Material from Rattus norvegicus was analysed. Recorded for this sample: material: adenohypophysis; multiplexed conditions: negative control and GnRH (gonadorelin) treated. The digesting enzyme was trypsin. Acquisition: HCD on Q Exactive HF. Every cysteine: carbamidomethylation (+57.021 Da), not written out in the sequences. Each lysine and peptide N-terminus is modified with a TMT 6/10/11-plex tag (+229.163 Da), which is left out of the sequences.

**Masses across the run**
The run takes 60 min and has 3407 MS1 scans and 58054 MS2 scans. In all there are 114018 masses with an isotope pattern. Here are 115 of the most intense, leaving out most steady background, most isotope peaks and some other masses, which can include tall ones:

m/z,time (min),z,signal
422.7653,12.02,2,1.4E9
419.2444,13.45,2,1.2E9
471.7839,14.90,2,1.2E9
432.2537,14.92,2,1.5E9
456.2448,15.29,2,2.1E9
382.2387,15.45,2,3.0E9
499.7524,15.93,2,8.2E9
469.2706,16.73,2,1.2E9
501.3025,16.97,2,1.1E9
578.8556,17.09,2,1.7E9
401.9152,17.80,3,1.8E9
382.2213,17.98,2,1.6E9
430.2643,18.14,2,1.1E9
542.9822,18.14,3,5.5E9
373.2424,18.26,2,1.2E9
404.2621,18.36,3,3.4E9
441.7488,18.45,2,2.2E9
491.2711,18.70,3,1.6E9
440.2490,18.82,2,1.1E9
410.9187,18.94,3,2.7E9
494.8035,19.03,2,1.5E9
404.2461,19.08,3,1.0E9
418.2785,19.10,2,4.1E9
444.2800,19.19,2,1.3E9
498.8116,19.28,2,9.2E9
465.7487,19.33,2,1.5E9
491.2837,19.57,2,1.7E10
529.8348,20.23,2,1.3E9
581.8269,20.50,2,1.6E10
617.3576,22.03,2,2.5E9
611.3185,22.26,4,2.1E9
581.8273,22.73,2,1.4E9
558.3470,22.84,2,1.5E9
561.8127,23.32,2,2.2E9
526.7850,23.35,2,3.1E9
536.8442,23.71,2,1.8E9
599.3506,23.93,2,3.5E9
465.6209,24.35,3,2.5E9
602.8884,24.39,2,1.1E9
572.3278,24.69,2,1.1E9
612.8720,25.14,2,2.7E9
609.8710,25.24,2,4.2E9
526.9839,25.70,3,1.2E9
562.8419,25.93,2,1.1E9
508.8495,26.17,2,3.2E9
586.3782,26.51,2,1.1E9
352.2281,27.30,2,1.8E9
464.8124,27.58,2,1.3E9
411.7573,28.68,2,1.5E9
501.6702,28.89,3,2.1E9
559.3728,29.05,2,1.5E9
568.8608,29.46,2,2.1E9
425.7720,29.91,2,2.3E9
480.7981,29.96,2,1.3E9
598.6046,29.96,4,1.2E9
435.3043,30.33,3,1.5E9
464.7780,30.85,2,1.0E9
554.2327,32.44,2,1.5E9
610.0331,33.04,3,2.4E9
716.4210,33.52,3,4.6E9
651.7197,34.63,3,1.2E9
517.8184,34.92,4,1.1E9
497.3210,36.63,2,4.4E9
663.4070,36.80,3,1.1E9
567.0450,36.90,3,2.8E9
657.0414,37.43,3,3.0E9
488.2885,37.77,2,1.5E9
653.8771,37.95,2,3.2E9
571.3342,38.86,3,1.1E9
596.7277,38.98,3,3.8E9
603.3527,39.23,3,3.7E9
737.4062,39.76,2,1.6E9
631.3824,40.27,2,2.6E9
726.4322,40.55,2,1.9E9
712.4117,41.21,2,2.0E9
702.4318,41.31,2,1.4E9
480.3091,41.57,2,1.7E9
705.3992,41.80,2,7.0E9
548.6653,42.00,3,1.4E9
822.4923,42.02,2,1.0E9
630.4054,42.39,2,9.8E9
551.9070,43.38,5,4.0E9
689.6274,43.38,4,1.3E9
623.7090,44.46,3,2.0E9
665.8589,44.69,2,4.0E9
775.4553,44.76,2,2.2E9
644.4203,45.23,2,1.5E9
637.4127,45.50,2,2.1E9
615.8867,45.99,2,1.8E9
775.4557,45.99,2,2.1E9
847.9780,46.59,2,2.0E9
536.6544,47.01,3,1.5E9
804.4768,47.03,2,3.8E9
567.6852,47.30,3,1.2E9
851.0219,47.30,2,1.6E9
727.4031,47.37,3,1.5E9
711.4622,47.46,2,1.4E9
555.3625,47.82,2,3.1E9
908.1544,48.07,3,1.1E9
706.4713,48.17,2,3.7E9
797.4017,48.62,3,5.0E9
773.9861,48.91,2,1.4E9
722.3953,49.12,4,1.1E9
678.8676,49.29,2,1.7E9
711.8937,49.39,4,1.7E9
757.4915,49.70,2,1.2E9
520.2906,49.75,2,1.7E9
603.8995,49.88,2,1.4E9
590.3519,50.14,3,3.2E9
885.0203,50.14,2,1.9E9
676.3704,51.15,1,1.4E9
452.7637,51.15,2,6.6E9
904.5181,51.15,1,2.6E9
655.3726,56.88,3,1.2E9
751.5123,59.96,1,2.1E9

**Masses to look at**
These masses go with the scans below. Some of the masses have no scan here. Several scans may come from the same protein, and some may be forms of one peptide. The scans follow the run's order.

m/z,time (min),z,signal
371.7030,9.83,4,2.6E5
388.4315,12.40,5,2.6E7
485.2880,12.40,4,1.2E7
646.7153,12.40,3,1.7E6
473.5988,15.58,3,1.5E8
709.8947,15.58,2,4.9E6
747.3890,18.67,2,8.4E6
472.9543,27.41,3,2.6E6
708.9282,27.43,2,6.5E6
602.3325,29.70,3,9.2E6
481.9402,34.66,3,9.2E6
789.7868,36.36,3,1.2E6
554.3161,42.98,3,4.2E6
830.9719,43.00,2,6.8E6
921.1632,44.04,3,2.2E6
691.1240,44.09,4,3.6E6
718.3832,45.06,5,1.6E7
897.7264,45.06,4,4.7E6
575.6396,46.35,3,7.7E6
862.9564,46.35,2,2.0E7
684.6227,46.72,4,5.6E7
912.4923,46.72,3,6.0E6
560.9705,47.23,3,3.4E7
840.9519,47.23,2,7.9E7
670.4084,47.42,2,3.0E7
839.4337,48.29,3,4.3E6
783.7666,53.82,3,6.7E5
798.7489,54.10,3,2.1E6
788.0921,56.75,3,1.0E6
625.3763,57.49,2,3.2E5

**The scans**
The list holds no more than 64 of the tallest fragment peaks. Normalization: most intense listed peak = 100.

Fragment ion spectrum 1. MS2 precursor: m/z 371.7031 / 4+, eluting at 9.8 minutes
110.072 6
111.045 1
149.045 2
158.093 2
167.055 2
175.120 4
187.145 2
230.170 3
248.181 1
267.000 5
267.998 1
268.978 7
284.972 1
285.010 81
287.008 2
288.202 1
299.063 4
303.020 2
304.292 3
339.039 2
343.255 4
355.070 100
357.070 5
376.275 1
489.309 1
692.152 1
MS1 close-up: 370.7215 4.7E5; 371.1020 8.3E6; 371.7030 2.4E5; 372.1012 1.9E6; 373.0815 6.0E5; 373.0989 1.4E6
Peptide: unassigned

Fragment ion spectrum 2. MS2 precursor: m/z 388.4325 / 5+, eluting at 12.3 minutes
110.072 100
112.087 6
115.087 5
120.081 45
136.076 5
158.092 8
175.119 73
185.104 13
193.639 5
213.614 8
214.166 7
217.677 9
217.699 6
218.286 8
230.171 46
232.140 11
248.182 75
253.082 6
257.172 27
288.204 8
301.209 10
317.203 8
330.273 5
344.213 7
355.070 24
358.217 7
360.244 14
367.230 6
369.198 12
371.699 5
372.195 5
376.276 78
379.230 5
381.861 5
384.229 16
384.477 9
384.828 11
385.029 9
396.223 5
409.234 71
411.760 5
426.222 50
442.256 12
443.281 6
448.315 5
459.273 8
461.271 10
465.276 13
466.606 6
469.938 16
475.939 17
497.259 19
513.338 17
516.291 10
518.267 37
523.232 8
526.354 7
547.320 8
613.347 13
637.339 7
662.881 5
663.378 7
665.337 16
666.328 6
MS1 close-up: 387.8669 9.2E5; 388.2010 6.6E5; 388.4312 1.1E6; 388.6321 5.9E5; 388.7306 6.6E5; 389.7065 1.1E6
Peptide: RPTVRPSSDVTHK
Est. probability: 90%
Assignments: imm H (110.072), imm R-NH3 (112.087), b1++ (193.639), tag ion (230.171), y2++ (257.172), y1+ (376.276), p-H2O^5 (384.828), p-NH3^5 (385.029), b9+++ (409.234), b5-NH3++ (411.760), b10+++ (442.256), b11+++ (475.939), y2+ (513.338), b8-NH3++ (547.320), b9++ (613.347), b10++ (662.881), b10++ iso1 (663.378)

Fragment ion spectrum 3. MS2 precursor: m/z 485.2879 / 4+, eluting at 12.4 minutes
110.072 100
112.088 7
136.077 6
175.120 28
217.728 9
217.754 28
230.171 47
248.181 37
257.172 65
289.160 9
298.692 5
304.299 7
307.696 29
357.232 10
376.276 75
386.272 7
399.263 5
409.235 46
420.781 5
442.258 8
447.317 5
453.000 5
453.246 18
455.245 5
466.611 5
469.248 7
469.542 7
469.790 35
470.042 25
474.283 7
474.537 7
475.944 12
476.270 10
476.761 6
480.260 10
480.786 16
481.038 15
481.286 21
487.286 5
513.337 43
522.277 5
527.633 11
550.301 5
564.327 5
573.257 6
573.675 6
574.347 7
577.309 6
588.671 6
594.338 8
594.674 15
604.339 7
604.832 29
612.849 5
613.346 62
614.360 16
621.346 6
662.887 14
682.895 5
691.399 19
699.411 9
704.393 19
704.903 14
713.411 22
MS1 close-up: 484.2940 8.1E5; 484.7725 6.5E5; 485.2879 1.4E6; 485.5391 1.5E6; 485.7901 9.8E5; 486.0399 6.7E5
Same neutral mass as scan 2, in a different charge state and at about the same time. Recurring here: scan 2's b9++, b9+++, b10++, b10+++, b11+++, y1+, y2+ and y2++.
Peptide: RPTVRPSSDVTHK
Est. probability: 90%
Assignments: imm H (110.072), imm R-NH3 (112.088), tag ion (230.171), y2++ (257.172), y3-H2O++ (298.692), y3++ (307.696), y4++ (357.232), y1+ (376.276), b1+ (386.272), b9+++ (409.235), b10+++ (442.258), b11+++ (475.944), p-H2O++++ (480.786), p-NH3++++ (481.038), p-NH3++++ iso1 (481.286), y2+ (513.337), y8++ (550.301), b9-H2O++ (604.339), b9-NH3++ (604.832), b9++ (613.346), b10++ (662.887), b11-H2O++ (704.393), b11-NH3++ (704.903), b11++ (713.411)

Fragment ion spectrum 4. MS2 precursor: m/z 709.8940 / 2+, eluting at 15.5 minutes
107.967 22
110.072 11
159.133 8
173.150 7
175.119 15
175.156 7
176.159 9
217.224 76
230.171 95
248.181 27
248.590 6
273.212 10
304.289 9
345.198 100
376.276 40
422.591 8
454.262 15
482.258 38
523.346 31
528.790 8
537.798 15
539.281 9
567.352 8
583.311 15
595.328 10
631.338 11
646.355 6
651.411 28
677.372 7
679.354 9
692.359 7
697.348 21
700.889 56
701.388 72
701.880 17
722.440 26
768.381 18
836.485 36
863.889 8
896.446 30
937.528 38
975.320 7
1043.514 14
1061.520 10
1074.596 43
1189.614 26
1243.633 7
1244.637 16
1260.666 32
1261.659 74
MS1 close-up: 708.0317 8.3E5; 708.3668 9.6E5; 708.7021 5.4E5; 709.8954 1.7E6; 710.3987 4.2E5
Peptide: DHTNAQFK
Est. probability: 99%
Assignments: imm H (110.072), tag ion (230.171), b1+ (345.198), y1+ (376.276), a2+ (454.262), b2+ (482.258), y2+ (523.346), y7-H2O++ (528.790), y7++ (537.798), b3+ (583.311), y3+ (651.411), b4+ (697.348), p-H2O++ (700.889), p-NH3++ (701.388), y4+ (722.440), b5+ (768.381), y5+ (836.485), b6+ (896.446), y6+ (937.528), b7+ (1043.514), y7+ (1074.596)

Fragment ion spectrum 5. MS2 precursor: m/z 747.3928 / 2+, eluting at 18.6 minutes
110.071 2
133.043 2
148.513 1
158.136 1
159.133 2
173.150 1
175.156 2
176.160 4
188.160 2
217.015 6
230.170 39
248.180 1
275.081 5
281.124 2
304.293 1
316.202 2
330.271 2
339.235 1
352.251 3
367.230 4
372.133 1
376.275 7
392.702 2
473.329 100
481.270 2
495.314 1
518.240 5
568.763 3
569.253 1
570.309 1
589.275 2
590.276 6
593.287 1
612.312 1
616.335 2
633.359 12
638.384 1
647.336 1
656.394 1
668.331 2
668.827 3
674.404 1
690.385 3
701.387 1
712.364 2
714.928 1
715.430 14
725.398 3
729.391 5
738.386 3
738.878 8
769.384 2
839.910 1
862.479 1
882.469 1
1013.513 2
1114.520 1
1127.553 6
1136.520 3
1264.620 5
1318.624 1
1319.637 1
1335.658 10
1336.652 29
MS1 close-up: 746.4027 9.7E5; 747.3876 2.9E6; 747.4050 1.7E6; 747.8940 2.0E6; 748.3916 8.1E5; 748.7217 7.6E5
Peptide: no reliable match

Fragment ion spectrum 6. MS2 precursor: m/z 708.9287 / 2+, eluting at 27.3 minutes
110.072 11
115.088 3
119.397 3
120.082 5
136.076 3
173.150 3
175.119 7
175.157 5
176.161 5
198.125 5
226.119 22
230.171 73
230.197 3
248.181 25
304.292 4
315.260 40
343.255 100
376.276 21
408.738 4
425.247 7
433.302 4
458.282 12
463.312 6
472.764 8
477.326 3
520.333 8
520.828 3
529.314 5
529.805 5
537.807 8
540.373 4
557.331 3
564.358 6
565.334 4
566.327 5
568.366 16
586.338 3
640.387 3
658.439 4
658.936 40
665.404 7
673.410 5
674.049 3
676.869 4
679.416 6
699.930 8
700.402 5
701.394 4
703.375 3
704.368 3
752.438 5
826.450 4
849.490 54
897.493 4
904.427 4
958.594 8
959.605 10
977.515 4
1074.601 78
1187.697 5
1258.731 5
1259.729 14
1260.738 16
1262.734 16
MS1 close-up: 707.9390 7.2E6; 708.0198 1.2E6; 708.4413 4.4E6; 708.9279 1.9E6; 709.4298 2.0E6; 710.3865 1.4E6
Peptide: LPQPSTTSK
Est. probability: 99%
Assignments: internal-PQ-CO (198.125), internal-PQ (226.119), tag ion (230.171), a1+ (315.260), b1+ (343.255), y1+ (376.276), y6++ (425.247), y2+ (463.312), y8++ (537.807), a3+ (540.373), y3+ (564.358), b3+ (568.366), y4+ (665.404), p-H2O++ (699.930), y6+ (849.490), y8+ (1074.601)

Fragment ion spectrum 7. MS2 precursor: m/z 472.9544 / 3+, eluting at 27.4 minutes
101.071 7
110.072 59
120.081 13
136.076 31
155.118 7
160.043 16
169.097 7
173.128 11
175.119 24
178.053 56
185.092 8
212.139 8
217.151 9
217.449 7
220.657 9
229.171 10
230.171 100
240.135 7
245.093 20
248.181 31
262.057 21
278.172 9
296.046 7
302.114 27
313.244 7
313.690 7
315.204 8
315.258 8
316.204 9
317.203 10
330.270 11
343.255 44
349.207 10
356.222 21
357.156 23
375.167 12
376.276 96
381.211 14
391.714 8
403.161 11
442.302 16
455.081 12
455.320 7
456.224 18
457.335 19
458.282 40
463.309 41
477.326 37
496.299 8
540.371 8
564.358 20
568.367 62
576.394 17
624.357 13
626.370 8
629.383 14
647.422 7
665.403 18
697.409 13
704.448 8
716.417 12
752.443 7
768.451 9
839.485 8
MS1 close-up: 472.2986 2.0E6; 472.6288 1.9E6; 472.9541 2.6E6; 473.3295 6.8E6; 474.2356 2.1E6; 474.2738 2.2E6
The same neutral mass as scan 6, at another charge and at about the same time. The peaks in common include that scan's b1+, b3+, y1+, y2+, y3+ and y4+.
Peptide: LPQPSTTSK
Est. probability: 99%
Assignments: imm Q (101.071), tag ion (230.171), a1+ (315.258), b1+ (343.255), y1+ (376.276), y2+ (463.309), a3+ (540.371), y3+ (564.358), b3+ (568.367), y4+ (665.403)

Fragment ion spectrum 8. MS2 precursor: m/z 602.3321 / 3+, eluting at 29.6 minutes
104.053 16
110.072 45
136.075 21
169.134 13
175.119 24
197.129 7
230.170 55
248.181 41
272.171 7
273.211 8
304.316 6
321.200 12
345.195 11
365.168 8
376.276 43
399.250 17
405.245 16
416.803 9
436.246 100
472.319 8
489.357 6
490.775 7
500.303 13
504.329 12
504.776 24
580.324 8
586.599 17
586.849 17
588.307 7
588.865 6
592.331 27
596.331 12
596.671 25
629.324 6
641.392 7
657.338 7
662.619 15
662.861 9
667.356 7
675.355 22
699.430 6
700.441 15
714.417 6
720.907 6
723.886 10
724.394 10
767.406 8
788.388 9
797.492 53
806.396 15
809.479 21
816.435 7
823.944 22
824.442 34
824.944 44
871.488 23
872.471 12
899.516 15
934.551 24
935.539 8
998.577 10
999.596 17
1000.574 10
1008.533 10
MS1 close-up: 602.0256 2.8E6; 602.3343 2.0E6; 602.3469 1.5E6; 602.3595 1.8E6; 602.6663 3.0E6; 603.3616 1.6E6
Peptide: ETQSMPWSKPR
Est. probability: 90%
Assignments: imm M (104.053), y1+ (175.119), tag ion (230.170), y2+ (272.171), y6++ (500.303), p-H2O+++ (596.331), b4-H2O+ (657.338), b4+ (675.355), y4-NH3+ (699.430), y10++ (723.886), y10++ iso1 (724.394), b9++ (767.406), b5-H2O+ (788.388), b5+ (806.396), y6+ (999.596)

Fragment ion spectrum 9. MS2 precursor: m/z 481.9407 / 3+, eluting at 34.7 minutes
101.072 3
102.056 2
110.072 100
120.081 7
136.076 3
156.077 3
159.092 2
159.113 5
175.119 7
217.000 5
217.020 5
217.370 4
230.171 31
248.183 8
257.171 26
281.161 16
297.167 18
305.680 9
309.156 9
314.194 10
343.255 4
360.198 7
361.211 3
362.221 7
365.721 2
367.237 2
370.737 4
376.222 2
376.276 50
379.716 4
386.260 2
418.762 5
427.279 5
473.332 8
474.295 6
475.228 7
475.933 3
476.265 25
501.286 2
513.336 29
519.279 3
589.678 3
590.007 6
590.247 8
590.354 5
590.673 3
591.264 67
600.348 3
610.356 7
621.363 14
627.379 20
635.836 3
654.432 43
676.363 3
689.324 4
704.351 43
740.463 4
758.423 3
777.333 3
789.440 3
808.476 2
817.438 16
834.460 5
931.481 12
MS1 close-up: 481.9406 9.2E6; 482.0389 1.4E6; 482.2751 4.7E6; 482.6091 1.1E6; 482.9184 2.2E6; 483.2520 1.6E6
Peptide: MN(+0.98)DILNHK
Est. probability: 95%
Assignments: imm H (110.072), tag ion (230.171), y2++ (257.171), y3-NH3++ (305.680), y3++ (314.194), b1+ (361.211), y4-NH3++ (362.221), y4++ (370.737), y1+ (376.276), y5-NH3++ (418.762), y5++ (427.279), p-H2O+++ (475.933), p-NH3+++ (476.265), y2+ (513.336), b3+ (591.264), y3-NH3+ (610.356), y3+ (627.379), b4+ (704.351), y4+ (740.463), a5+ (789.440), b5+ (817.438), b6+ (931.481)

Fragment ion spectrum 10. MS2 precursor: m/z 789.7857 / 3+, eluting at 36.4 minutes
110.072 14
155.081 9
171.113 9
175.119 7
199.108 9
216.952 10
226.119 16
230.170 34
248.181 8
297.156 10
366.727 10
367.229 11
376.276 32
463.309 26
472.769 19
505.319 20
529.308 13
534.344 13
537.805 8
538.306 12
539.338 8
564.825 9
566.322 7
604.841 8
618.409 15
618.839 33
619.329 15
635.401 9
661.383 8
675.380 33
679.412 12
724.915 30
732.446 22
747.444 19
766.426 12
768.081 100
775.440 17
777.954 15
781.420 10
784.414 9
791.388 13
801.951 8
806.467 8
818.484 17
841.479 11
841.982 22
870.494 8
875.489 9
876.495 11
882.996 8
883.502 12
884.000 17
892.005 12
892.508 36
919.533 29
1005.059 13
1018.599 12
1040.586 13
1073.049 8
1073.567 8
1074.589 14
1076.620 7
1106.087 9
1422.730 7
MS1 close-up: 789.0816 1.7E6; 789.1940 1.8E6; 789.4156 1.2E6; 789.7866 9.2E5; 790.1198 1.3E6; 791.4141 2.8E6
Peptide: KAETSTCIVTAEIEK
Est. probability: 99%
Assignments: tag ion (230.170), y1+ (376.276), y2+ (505.319), y3+ (618.409), b7++ (618.839), b8++ (675.380), b9++ (724.915), y4+ (747.444), b10-H2O++ (766.426), b10++ (775.440), b11-H2O++ (801.951), y5+ (818.484), y6+ (919.533), y7+ (1018.599)

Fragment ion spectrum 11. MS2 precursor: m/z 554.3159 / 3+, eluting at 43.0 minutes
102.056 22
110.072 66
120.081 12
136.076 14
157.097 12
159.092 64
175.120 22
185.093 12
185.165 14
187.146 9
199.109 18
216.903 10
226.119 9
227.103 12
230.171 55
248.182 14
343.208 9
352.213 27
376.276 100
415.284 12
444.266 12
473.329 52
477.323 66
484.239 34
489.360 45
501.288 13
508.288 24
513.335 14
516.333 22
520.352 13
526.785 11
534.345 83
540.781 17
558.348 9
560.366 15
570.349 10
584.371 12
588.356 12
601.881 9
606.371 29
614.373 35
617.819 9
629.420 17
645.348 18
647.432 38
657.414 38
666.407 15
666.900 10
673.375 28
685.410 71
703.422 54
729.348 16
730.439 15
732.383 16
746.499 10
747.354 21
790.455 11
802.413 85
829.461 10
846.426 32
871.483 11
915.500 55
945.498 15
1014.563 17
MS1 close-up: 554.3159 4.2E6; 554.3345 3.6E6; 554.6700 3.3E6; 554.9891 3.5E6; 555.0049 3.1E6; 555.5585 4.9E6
Peptide: VDGIAWSPETK
Est. probability: 99%
Assignments: imm E (102.056), imm W (159.092), tag ion (230.171), y4-H2O++ (343.208), y4++ (352.213), y1+ (376.276), b2+ (444.266), y2+ (477.323), b3+ (501.288), y3-H2O+ (588.356), y3+ (606.371), b4+ (614.373), a5+ (657.414), b5+ (685.410), y4+ (703.422), y5+ (790.455), b6+ (871.483)
Probable second peptide in the scan: LSQDEIVLGTK, 3+, precursor 554.34. Ions: y3+ (534.345), b3+ (558.348), y4+ (647.432), b4+ (673.375), y5+ (746.499), b5+ (802.413), b6+ (915.500), b7+ (1014.563)

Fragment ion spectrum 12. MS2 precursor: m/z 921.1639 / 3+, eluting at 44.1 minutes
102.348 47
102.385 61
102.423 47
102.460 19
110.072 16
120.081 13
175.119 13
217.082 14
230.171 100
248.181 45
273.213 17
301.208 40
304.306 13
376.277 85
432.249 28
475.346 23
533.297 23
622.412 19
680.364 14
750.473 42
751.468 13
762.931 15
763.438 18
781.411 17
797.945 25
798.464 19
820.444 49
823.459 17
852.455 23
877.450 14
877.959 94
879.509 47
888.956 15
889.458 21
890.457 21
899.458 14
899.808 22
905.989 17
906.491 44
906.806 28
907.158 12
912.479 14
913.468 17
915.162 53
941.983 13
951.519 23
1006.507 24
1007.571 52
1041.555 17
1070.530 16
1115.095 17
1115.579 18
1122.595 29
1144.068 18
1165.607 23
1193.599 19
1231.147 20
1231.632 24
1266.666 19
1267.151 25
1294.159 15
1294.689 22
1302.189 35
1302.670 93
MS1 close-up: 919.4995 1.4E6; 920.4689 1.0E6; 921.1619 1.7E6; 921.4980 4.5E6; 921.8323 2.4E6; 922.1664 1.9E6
Peptide: AMTFTAVSEKDDQEGAFVK
Est. probability: 99%
Assignments: imm F (120.081), internal-SE (217.082), tag ion (230.171), a1+ (273.213), b1+ (301.208), y1+ (376.277), b2+ (432.249), y2+ (475.346), b3+ (533.297), y3+ (622.412), b4+ (680.364), y5+ (750.473), b10++ (762.931), b10++ iso1 (763.438), b5+ (781.411), y10++ (797.945), b11++ (820.444), b6+ (852.455), b12++ (877.959), y6+ (879.509), y12++ (905.989), p-H2O+++ (915.162), b13++ (941.983), b7+ (951.519), b14++ (1006.507), y7+ (1007.571), y15++ (1041.555), b16++ (1070.530), y16++ (1115.095), y8+ (1122.595), b17++ (1144.068), y17++ (1165.607), b18++ (1193.599), y18++ (1231.147)

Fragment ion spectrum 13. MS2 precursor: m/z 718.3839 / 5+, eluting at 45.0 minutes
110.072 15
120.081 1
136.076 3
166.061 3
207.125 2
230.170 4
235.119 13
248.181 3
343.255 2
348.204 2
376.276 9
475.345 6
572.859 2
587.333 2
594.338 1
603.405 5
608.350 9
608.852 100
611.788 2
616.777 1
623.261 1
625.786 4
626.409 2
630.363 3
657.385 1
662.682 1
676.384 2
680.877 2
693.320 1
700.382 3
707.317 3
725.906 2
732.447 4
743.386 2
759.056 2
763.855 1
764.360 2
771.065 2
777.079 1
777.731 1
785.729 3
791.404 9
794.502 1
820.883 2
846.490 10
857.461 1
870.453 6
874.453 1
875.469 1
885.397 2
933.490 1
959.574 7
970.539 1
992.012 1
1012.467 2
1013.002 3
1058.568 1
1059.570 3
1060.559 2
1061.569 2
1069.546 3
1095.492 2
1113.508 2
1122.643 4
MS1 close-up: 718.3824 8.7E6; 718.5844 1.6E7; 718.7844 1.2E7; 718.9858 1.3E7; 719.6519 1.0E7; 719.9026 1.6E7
Peptide: LATDKNDPHLCDFIETHYLNEQVK
Est. probability: 99%
Assignments: imm H (110.072), imm F (120.081), imm Y (136.076), internal-PH-CO (207.125), tag ion (230.170), internal-PH (235.119), b1+ (343.255), internal-PHL (348.204), y1+ (376.276), y2+ (475.345), internal-DKN (587.333), y3+ (603.405), b7++ (608.852), internal-PHLCD (623.261), b4+ (630.363), b8++ (657.385), b13+++ (662.682), y9++ (680.877), b9++ (725.906), y4+ (732.447), b15+++ (743.386), y16+++ (759.056), y17+++ (791.404), y5+ (846.490), y12++ (875.469), y6+ (959.574), y14++ (1013.002), y15++ (1069.546), y7+ (1122.643)

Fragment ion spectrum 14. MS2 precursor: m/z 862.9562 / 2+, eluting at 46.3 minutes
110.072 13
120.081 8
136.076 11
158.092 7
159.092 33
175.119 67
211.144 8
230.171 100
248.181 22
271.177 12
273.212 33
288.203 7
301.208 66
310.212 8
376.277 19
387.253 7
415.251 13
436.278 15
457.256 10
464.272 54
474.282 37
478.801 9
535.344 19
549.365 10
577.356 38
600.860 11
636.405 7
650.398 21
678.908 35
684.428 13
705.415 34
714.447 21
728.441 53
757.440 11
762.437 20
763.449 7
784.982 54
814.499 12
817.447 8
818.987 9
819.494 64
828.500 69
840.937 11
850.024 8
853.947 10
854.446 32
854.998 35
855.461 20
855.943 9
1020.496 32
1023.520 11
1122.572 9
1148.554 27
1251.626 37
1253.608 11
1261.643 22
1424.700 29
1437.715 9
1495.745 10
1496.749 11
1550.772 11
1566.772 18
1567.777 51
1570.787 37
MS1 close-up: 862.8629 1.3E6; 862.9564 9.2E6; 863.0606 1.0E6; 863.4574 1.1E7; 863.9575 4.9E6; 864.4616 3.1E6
Peptide: AYLQGTCVEWLR
Est. probability: 99%
Assignments: imm Y (136.076), y1-NH3+ (158.092), imm W (159.092), y1+ (175.119), tag ion (230.171), y2-NH3+ (271.177), a1+ (273.212), y2+ (288.203), b1+ (301.208), a2+ (436.278), y3-NH3+ (457.256), b2+ (464.272), y3+ (474.282), a3+ (549.365), b3+ (577.356), b4+ (705.415), b5+ (762.437), p-H2O++ (853.947), p-NH3++ (854.446), y8+ (1020.496), b7+ (1023.520), y9+ (1148.554), b9+ (1251.626), y10+ (1261.643), y11+ (1424.700), b10+ (1437.715)

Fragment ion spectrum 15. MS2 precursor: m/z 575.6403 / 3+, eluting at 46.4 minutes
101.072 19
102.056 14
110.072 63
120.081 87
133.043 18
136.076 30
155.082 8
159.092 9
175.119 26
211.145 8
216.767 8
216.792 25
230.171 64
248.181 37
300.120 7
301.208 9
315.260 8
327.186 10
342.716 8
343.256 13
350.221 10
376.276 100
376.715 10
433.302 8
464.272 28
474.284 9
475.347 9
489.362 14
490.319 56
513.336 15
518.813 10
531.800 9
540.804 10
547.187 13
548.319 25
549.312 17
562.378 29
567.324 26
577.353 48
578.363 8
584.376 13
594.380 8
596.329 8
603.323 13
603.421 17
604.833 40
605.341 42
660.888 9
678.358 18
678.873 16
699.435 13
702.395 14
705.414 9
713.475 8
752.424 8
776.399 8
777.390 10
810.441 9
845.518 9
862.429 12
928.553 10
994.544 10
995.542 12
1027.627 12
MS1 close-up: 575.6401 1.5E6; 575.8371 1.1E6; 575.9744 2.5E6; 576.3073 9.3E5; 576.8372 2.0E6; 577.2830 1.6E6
Same neutral mass as scan 14, at another charge and at about the same time. Shared peaks include scan 14's b1+, b2+, b3+, b4+, y1+ and y3+.
Peptide: AYLQGTCVEWLR
Est. probability: 99%
Assignments: imm Q (101.072), imm E (102.056), imm C(cam) (133.043), imm Y (136.076), imm W (159.092), y1+ (175.119), tag ion (230.171), b1+ (301.208), b2+ (464.272), y3+ (474.284), b3+ (577.353), y4+ (603.323), y5+ (702.395), b4+ (705.414), y6+ (862.429)

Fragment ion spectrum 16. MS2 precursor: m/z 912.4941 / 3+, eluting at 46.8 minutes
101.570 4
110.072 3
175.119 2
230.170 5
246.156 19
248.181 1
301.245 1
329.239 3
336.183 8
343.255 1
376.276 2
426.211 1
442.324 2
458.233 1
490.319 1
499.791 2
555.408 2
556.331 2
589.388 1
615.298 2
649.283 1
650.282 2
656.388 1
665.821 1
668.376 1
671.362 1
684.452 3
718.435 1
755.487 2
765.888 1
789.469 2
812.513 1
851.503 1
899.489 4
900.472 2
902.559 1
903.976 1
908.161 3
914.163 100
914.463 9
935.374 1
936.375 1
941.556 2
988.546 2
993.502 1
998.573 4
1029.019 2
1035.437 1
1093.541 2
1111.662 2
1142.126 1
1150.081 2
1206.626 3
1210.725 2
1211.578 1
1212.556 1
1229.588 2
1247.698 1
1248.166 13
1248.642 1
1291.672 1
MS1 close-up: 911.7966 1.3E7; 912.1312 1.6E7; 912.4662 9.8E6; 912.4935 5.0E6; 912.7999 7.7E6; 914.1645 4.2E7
Peptide: LVNECLAEELPHIHAFEQK
Est. probability: 90%
Assignments: imm H (110.072), tag ion (230.170), b1+ (343.255), y1+ (376.276), b2+ (442.324), y9++ (668.376), y6+ (988.546)

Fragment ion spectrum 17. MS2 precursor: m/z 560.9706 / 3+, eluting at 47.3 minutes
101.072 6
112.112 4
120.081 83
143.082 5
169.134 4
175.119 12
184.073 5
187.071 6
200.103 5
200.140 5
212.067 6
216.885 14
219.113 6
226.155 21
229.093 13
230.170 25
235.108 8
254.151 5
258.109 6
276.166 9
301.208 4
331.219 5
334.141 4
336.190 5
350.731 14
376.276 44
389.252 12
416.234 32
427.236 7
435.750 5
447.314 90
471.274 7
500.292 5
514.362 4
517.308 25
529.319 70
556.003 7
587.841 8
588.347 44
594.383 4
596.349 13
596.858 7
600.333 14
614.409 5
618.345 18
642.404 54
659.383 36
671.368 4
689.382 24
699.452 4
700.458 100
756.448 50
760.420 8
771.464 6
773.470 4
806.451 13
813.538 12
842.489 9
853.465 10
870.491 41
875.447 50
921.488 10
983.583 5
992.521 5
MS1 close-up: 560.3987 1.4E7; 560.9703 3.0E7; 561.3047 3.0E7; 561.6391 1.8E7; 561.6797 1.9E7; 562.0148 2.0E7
Peptide: TWTAADFAAQITR
Est. probability: 99%
Assignments: imm Q (101.072), imm F (120.081), y1+ (175.119), tag ion (230.170), internal-AAD (258.109), y2+ (276.166), b1+ (331.219), internal-ADF (334.141), y3+ (389.252), y4+ (517.308), y5+ (588.347), b3-H2O+ (600.333), b3+ (618.345), y6+ (659.383), b4-H2O+ (671.368), b4+ (689.382), b5+ (760.420), y7+ (806.451), b6+ (875.447), y8+ (921.488), y9+ (992.521)

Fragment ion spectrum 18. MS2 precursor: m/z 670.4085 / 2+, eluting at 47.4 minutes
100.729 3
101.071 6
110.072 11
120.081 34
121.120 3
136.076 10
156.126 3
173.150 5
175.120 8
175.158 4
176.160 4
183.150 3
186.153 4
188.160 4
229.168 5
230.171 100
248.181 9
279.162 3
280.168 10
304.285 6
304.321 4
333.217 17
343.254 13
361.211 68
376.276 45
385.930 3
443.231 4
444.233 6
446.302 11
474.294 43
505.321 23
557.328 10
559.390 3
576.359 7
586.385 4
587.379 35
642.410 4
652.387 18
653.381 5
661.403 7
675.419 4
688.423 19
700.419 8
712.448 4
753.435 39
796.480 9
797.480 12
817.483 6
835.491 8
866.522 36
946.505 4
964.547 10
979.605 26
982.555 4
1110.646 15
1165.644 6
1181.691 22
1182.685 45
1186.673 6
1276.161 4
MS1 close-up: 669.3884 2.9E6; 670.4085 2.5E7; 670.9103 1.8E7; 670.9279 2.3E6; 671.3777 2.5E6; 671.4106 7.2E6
Peptide: MILTFEK
Est. probability: 99%
Assignments: imm F (120.081), tag ion (230.171), a1+ (333.217), b1+ (361.211), y1+ (376.276), a2+ (446.302), b2+ (474.294), y2+ (505.321), a3+ (559.390), b3+ (587.379), y3+ (652.387), p-H2O++ (661.403), b4+ (688.423), y4+ (753.435), b5-H2O+ (817.483), b5+ (835.491), y5+ (866.522), b6+ (964.547), y6+ (979.605)

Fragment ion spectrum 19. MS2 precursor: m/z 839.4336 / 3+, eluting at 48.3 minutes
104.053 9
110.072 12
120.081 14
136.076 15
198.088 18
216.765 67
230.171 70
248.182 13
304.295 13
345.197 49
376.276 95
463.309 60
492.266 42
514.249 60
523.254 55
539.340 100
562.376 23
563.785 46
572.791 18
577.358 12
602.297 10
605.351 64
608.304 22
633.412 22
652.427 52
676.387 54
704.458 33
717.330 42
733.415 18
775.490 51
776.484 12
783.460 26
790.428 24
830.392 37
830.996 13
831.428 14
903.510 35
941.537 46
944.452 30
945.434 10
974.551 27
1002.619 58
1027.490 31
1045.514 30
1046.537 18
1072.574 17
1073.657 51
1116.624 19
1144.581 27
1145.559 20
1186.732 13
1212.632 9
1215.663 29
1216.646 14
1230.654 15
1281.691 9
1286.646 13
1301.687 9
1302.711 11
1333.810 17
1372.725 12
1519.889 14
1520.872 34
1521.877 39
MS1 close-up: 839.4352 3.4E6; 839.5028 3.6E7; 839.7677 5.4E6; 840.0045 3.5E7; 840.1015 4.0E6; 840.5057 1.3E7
Peptide: GAEDDLNTVAAGTMTGMLYK
Est. probability: 99%
Assignments: imm M (104.053), imm Y (136.076), tag ion (230.171), y1+ (376.276), y2+ (539.340), b4+ (602.297), y3+ (652.427), b5+ (717.330), y4+ (783.460), y6+ (941.537), b7+ (944.452), b8-H2O+ (1027.490), b8+ (1045.514), y7+ (1072.574), b9+ (1144.581), y9-H2O+ (1212.632), y9+ (1230.654), b11+ (1286.646), y10+ (1301.687), y11+ (1372.725)

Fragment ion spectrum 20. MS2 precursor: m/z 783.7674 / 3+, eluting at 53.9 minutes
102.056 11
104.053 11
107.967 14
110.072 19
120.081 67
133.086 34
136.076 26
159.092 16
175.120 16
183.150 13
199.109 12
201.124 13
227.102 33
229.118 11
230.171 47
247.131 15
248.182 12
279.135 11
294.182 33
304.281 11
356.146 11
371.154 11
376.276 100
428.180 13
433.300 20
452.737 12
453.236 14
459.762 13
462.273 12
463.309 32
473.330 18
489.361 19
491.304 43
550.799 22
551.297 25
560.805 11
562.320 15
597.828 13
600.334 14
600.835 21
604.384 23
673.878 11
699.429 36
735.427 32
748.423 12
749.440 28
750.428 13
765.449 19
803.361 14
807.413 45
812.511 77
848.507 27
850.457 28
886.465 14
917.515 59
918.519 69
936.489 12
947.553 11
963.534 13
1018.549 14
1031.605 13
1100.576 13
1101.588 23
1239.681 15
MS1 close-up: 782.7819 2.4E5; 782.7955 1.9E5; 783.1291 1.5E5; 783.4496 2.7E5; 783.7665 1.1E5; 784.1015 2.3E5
Peptide: QVLEIPSGEGFLDMIDK
Est. probability: 99%
Assignments: imm E (102.056), imm M (104.053), imm F (120.081), tag ion (230.171), y3-NH3++ (294.182), internal-PSGE (371.154), y1+ (376.276), internal-PSGEG (428.180), y2+ (491.304), y3+ (604.384), b4+ (699.429), y4+ (735.427), b5+ (812.511), y5+ (850.457), y6+ (963.534), b10+ (1239.681)

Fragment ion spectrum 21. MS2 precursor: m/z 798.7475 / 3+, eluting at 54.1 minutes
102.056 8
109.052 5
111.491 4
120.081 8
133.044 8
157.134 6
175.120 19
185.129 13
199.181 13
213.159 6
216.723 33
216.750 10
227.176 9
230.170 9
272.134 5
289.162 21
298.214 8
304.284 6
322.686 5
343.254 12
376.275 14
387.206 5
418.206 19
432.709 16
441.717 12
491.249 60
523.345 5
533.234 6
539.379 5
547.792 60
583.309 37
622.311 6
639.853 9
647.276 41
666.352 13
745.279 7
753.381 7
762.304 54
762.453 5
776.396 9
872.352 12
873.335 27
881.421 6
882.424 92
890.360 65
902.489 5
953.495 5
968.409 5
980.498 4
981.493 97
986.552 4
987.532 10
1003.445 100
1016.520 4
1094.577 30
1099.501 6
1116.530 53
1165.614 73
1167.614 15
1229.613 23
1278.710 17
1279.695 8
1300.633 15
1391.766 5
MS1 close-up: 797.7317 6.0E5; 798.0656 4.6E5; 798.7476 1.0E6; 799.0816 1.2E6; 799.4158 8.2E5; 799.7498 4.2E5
Peptide: LYCSEVLAILLQDNDENR
Est. probability: 99%
Assignments: imm E (102.056), imm C(cam) (133.044), internal-LA-CO (157.134), y1+ (175.120), internal-LA (185.129), internal-IL-CO (199.181), internal-VL (213.159), internal-IL (227.176), tag ion (230.170), y2-NH3+ (272.134), y2+ (289.162), internal-LAI (298.214), b1+ (343.254), y3+ (418.206), y4+ (533.234), y5+ (647.276), b3+ (666.352), y6-NH3+ (745.279), b4+ (753.381), y6+ (762.304), y7-H2O+ (872.352), y7-NH3+ (873.335), b5+ (882.424), y7+ (890.360), a6+ (953.495), b6+ (981.493), y8+ (1003.445), b7+ (1094.577), y9-NH3+ (1099.501), y9+ (1116.530), b8+ (1165.614), y10+ (1229.613), b9+ (1278.710)

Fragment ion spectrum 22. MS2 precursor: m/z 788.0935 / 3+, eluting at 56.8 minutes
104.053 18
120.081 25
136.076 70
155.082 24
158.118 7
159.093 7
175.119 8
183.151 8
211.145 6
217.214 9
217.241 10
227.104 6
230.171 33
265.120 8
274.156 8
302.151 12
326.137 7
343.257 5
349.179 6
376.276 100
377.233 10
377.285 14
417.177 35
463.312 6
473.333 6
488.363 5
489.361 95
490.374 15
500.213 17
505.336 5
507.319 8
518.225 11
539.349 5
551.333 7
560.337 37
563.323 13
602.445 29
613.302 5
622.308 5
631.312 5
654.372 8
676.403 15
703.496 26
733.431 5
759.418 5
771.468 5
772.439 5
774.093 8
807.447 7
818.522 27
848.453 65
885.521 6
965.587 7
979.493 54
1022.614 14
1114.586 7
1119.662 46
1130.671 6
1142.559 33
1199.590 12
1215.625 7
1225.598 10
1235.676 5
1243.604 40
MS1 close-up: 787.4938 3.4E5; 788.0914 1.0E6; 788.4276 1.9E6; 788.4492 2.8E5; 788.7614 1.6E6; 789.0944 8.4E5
Peptide: FWLGDMYTPGFDTLLK
Est. probability: 99%
Assignments: imm M (104.053), imm F (120.081), imm Y (136.076), internal-PG (155.082), imm W (159.093), tag ion (230.171), internal-YT (265.120), internal-PGF (302.151), y1+ (376.276), internal-PGFD (417.177), y2+ (489.361), internal-PGFDT (518.225), y8-H2O++ (551.333), y8++ (560.337), b2+ (563.323), y3+ (602.445), internal-PGFDTL (631.312), b3+ (676.403), y4+ (703.496), b4+ (733.431), y5+ (818.522), b5+ (848.453), y6+ (965.587), b6+ (979.493), y7+ (1022.614), y8+ (1119.662), b7+ (1142.559), b8-H2O+ (1225.598), b8+ (1243.604)

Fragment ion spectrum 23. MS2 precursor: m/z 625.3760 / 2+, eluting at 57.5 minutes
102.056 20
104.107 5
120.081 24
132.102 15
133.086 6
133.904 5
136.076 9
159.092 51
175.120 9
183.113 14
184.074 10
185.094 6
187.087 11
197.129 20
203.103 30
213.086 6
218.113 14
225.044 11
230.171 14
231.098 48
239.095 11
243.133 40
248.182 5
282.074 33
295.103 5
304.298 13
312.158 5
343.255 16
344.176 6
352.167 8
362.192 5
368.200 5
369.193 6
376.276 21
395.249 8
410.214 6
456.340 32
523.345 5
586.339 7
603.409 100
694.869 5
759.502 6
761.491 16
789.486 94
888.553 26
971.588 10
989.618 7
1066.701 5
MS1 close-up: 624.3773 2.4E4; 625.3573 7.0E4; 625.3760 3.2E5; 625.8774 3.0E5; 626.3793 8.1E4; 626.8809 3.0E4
Peptide: LLFWVTEI
Est. probability: 99%
Assignments: imm E (102.056), imm F (120.081), y1+ (132.102), imm W (159.092), internal-TE-CO (203.103), internal-TE-H2O (213.086), tag ion (230.171), internal-TE (231.098), y2-H2O+ (243.133), b1+ (343.255), y3+ (362.192), b2+ (456.340), b3+ (603.409), a4+ (761.491), b4+ (789.486), b5+ (888.553), b6-H2O+ (971.588)

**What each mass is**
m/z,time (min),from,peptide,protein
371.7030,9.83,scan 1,unknown,-
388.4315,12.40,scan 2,RPTVRPSSDVTHK,Ndufs3
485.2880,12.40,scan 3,RPTVRPSSDVTHK,Ndufs3
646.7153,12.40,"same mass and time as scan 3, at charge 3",RPTVRPSSDVTHK,Ndufs3
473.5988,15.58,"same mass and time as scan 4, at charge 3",DHTNAQFK,Ndufs3
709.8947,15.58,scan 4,DHTNAQFK,Ndufs3
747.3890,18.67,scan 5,unknown,-
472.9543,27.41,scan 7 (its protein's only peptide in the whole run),LPQPSTTSK,Zc2hc1a (rests on one peptide)
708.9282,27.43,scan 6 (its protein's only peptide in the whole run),LPQPSTTSK,Zc2hc1a (rests on one peptide)
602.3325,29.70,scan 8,ETQSMPWSKPR,Timm23-ps8
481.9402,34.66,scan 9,MN(+0.98)DILNHK,Blmh
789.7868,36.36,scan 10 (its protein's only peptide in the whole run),KAETSTCIVTAEIEK,Phf20l1 (rests on one peptide)
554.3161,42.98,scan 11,VDGIAWSPETK,Nup37
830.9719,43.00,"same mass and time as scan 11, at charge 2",VDGIAWSPETK,Nup37
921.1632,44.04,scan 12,AMTFTAVSEKDDQEGAFVK,Blmh
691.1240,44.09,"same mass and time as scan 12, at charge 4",AMTFTAVSEKDDQEGAFVK,Blmh
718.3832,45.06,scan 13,LATDKNDPHLCDFIETHYLNEQVK,Fth1
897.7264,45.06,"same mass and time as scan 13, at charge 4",LATDKNDPHLCDFIETHYLNEQVK,Fth1
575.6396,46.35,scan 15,AYLQGTCVEWLR,"a variant or close relative of RT1 class I histocompatibility antigen, AA alpha chain (P16391)"
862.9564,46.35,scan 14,AYLQGTCVEWLR,"a variant or close relative of RT1 class I histocompatibility antigen, AA alpha chain (P16391)"
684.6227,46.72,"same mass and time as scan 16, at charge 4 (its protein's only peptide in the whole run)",LVNECLAEELPHIHAFEQK,Bola2 (rests on one peptide)
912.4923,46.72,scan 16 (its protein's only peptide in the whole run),LVNECLAEELPHIHAFEQK,Bola2 (rests on one peptide)
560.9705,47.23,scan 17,TWTAADFAAQITR,"RT1 class I histocompatibility antigen, AA alpha chain (P16391)"
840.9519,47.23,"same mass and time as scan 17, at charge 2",TWTAADFAAQITR,"RT1 class I histocompatibility antigen, AA alpha chain (P16391)"
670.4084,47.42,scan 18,MILTFEK,Ctnnbl1
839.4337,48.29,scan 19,GAEDDLNTVAAGTMTGMLYK,Timm23-ps8
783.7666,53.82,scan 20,QVLEIPSGEGFLDMIDK,Pdcl
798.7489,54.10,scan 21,LYCSEVLAILLQDNDENR,Ctnnbl1
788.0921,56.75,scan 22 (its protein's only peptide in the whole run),FWLGDMYTPGFDTLLK,Minar2 (rests on one peptide)
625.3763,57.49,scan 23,LLFWVTEI,Nup37

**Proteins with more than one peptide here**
- Scans 2, 3 and 4: 2 peptides of NADH dehydrogenase [ubiquinone] iron-sulfur protein 3, mitochondrial (Ndufs3, D3ZG43). These scans cover residues 125-137 and 183-190 of its 345 residues.
- Scans 8 and 19: 2 peptides of Mitochondrial import inner membrane translocase subunit TIM23 (Timm23-ps8, A0A8I6AW24). These scans cover residues 102-112 and 150-169 of its 209 residues.
- Scans 9 and 12: 2 peptides of Bleomycin hydrolase (Blmh, P70645). These scans cover residues 177-184 and 373-391 of its 454 residues.
- Scans 11 and 23: 2 peptides of Nucleoporin Nup37 (Nup37, A6IFN4). These scans cover residues 75-85 and 319-326 of its 326 residues.
- Scans 14, 15 and 17: 2 peptides of RT1 class I histocompatibility antigen, AA alpha chain (P16391) or of its close relatives.
- Scans 18 and 21: 2 peptides of Beta-catenin-like protein 1 (Ctnnbl1, Q4V8K2). These scans cover residues 85-91 and 260-277 of its 563 residues.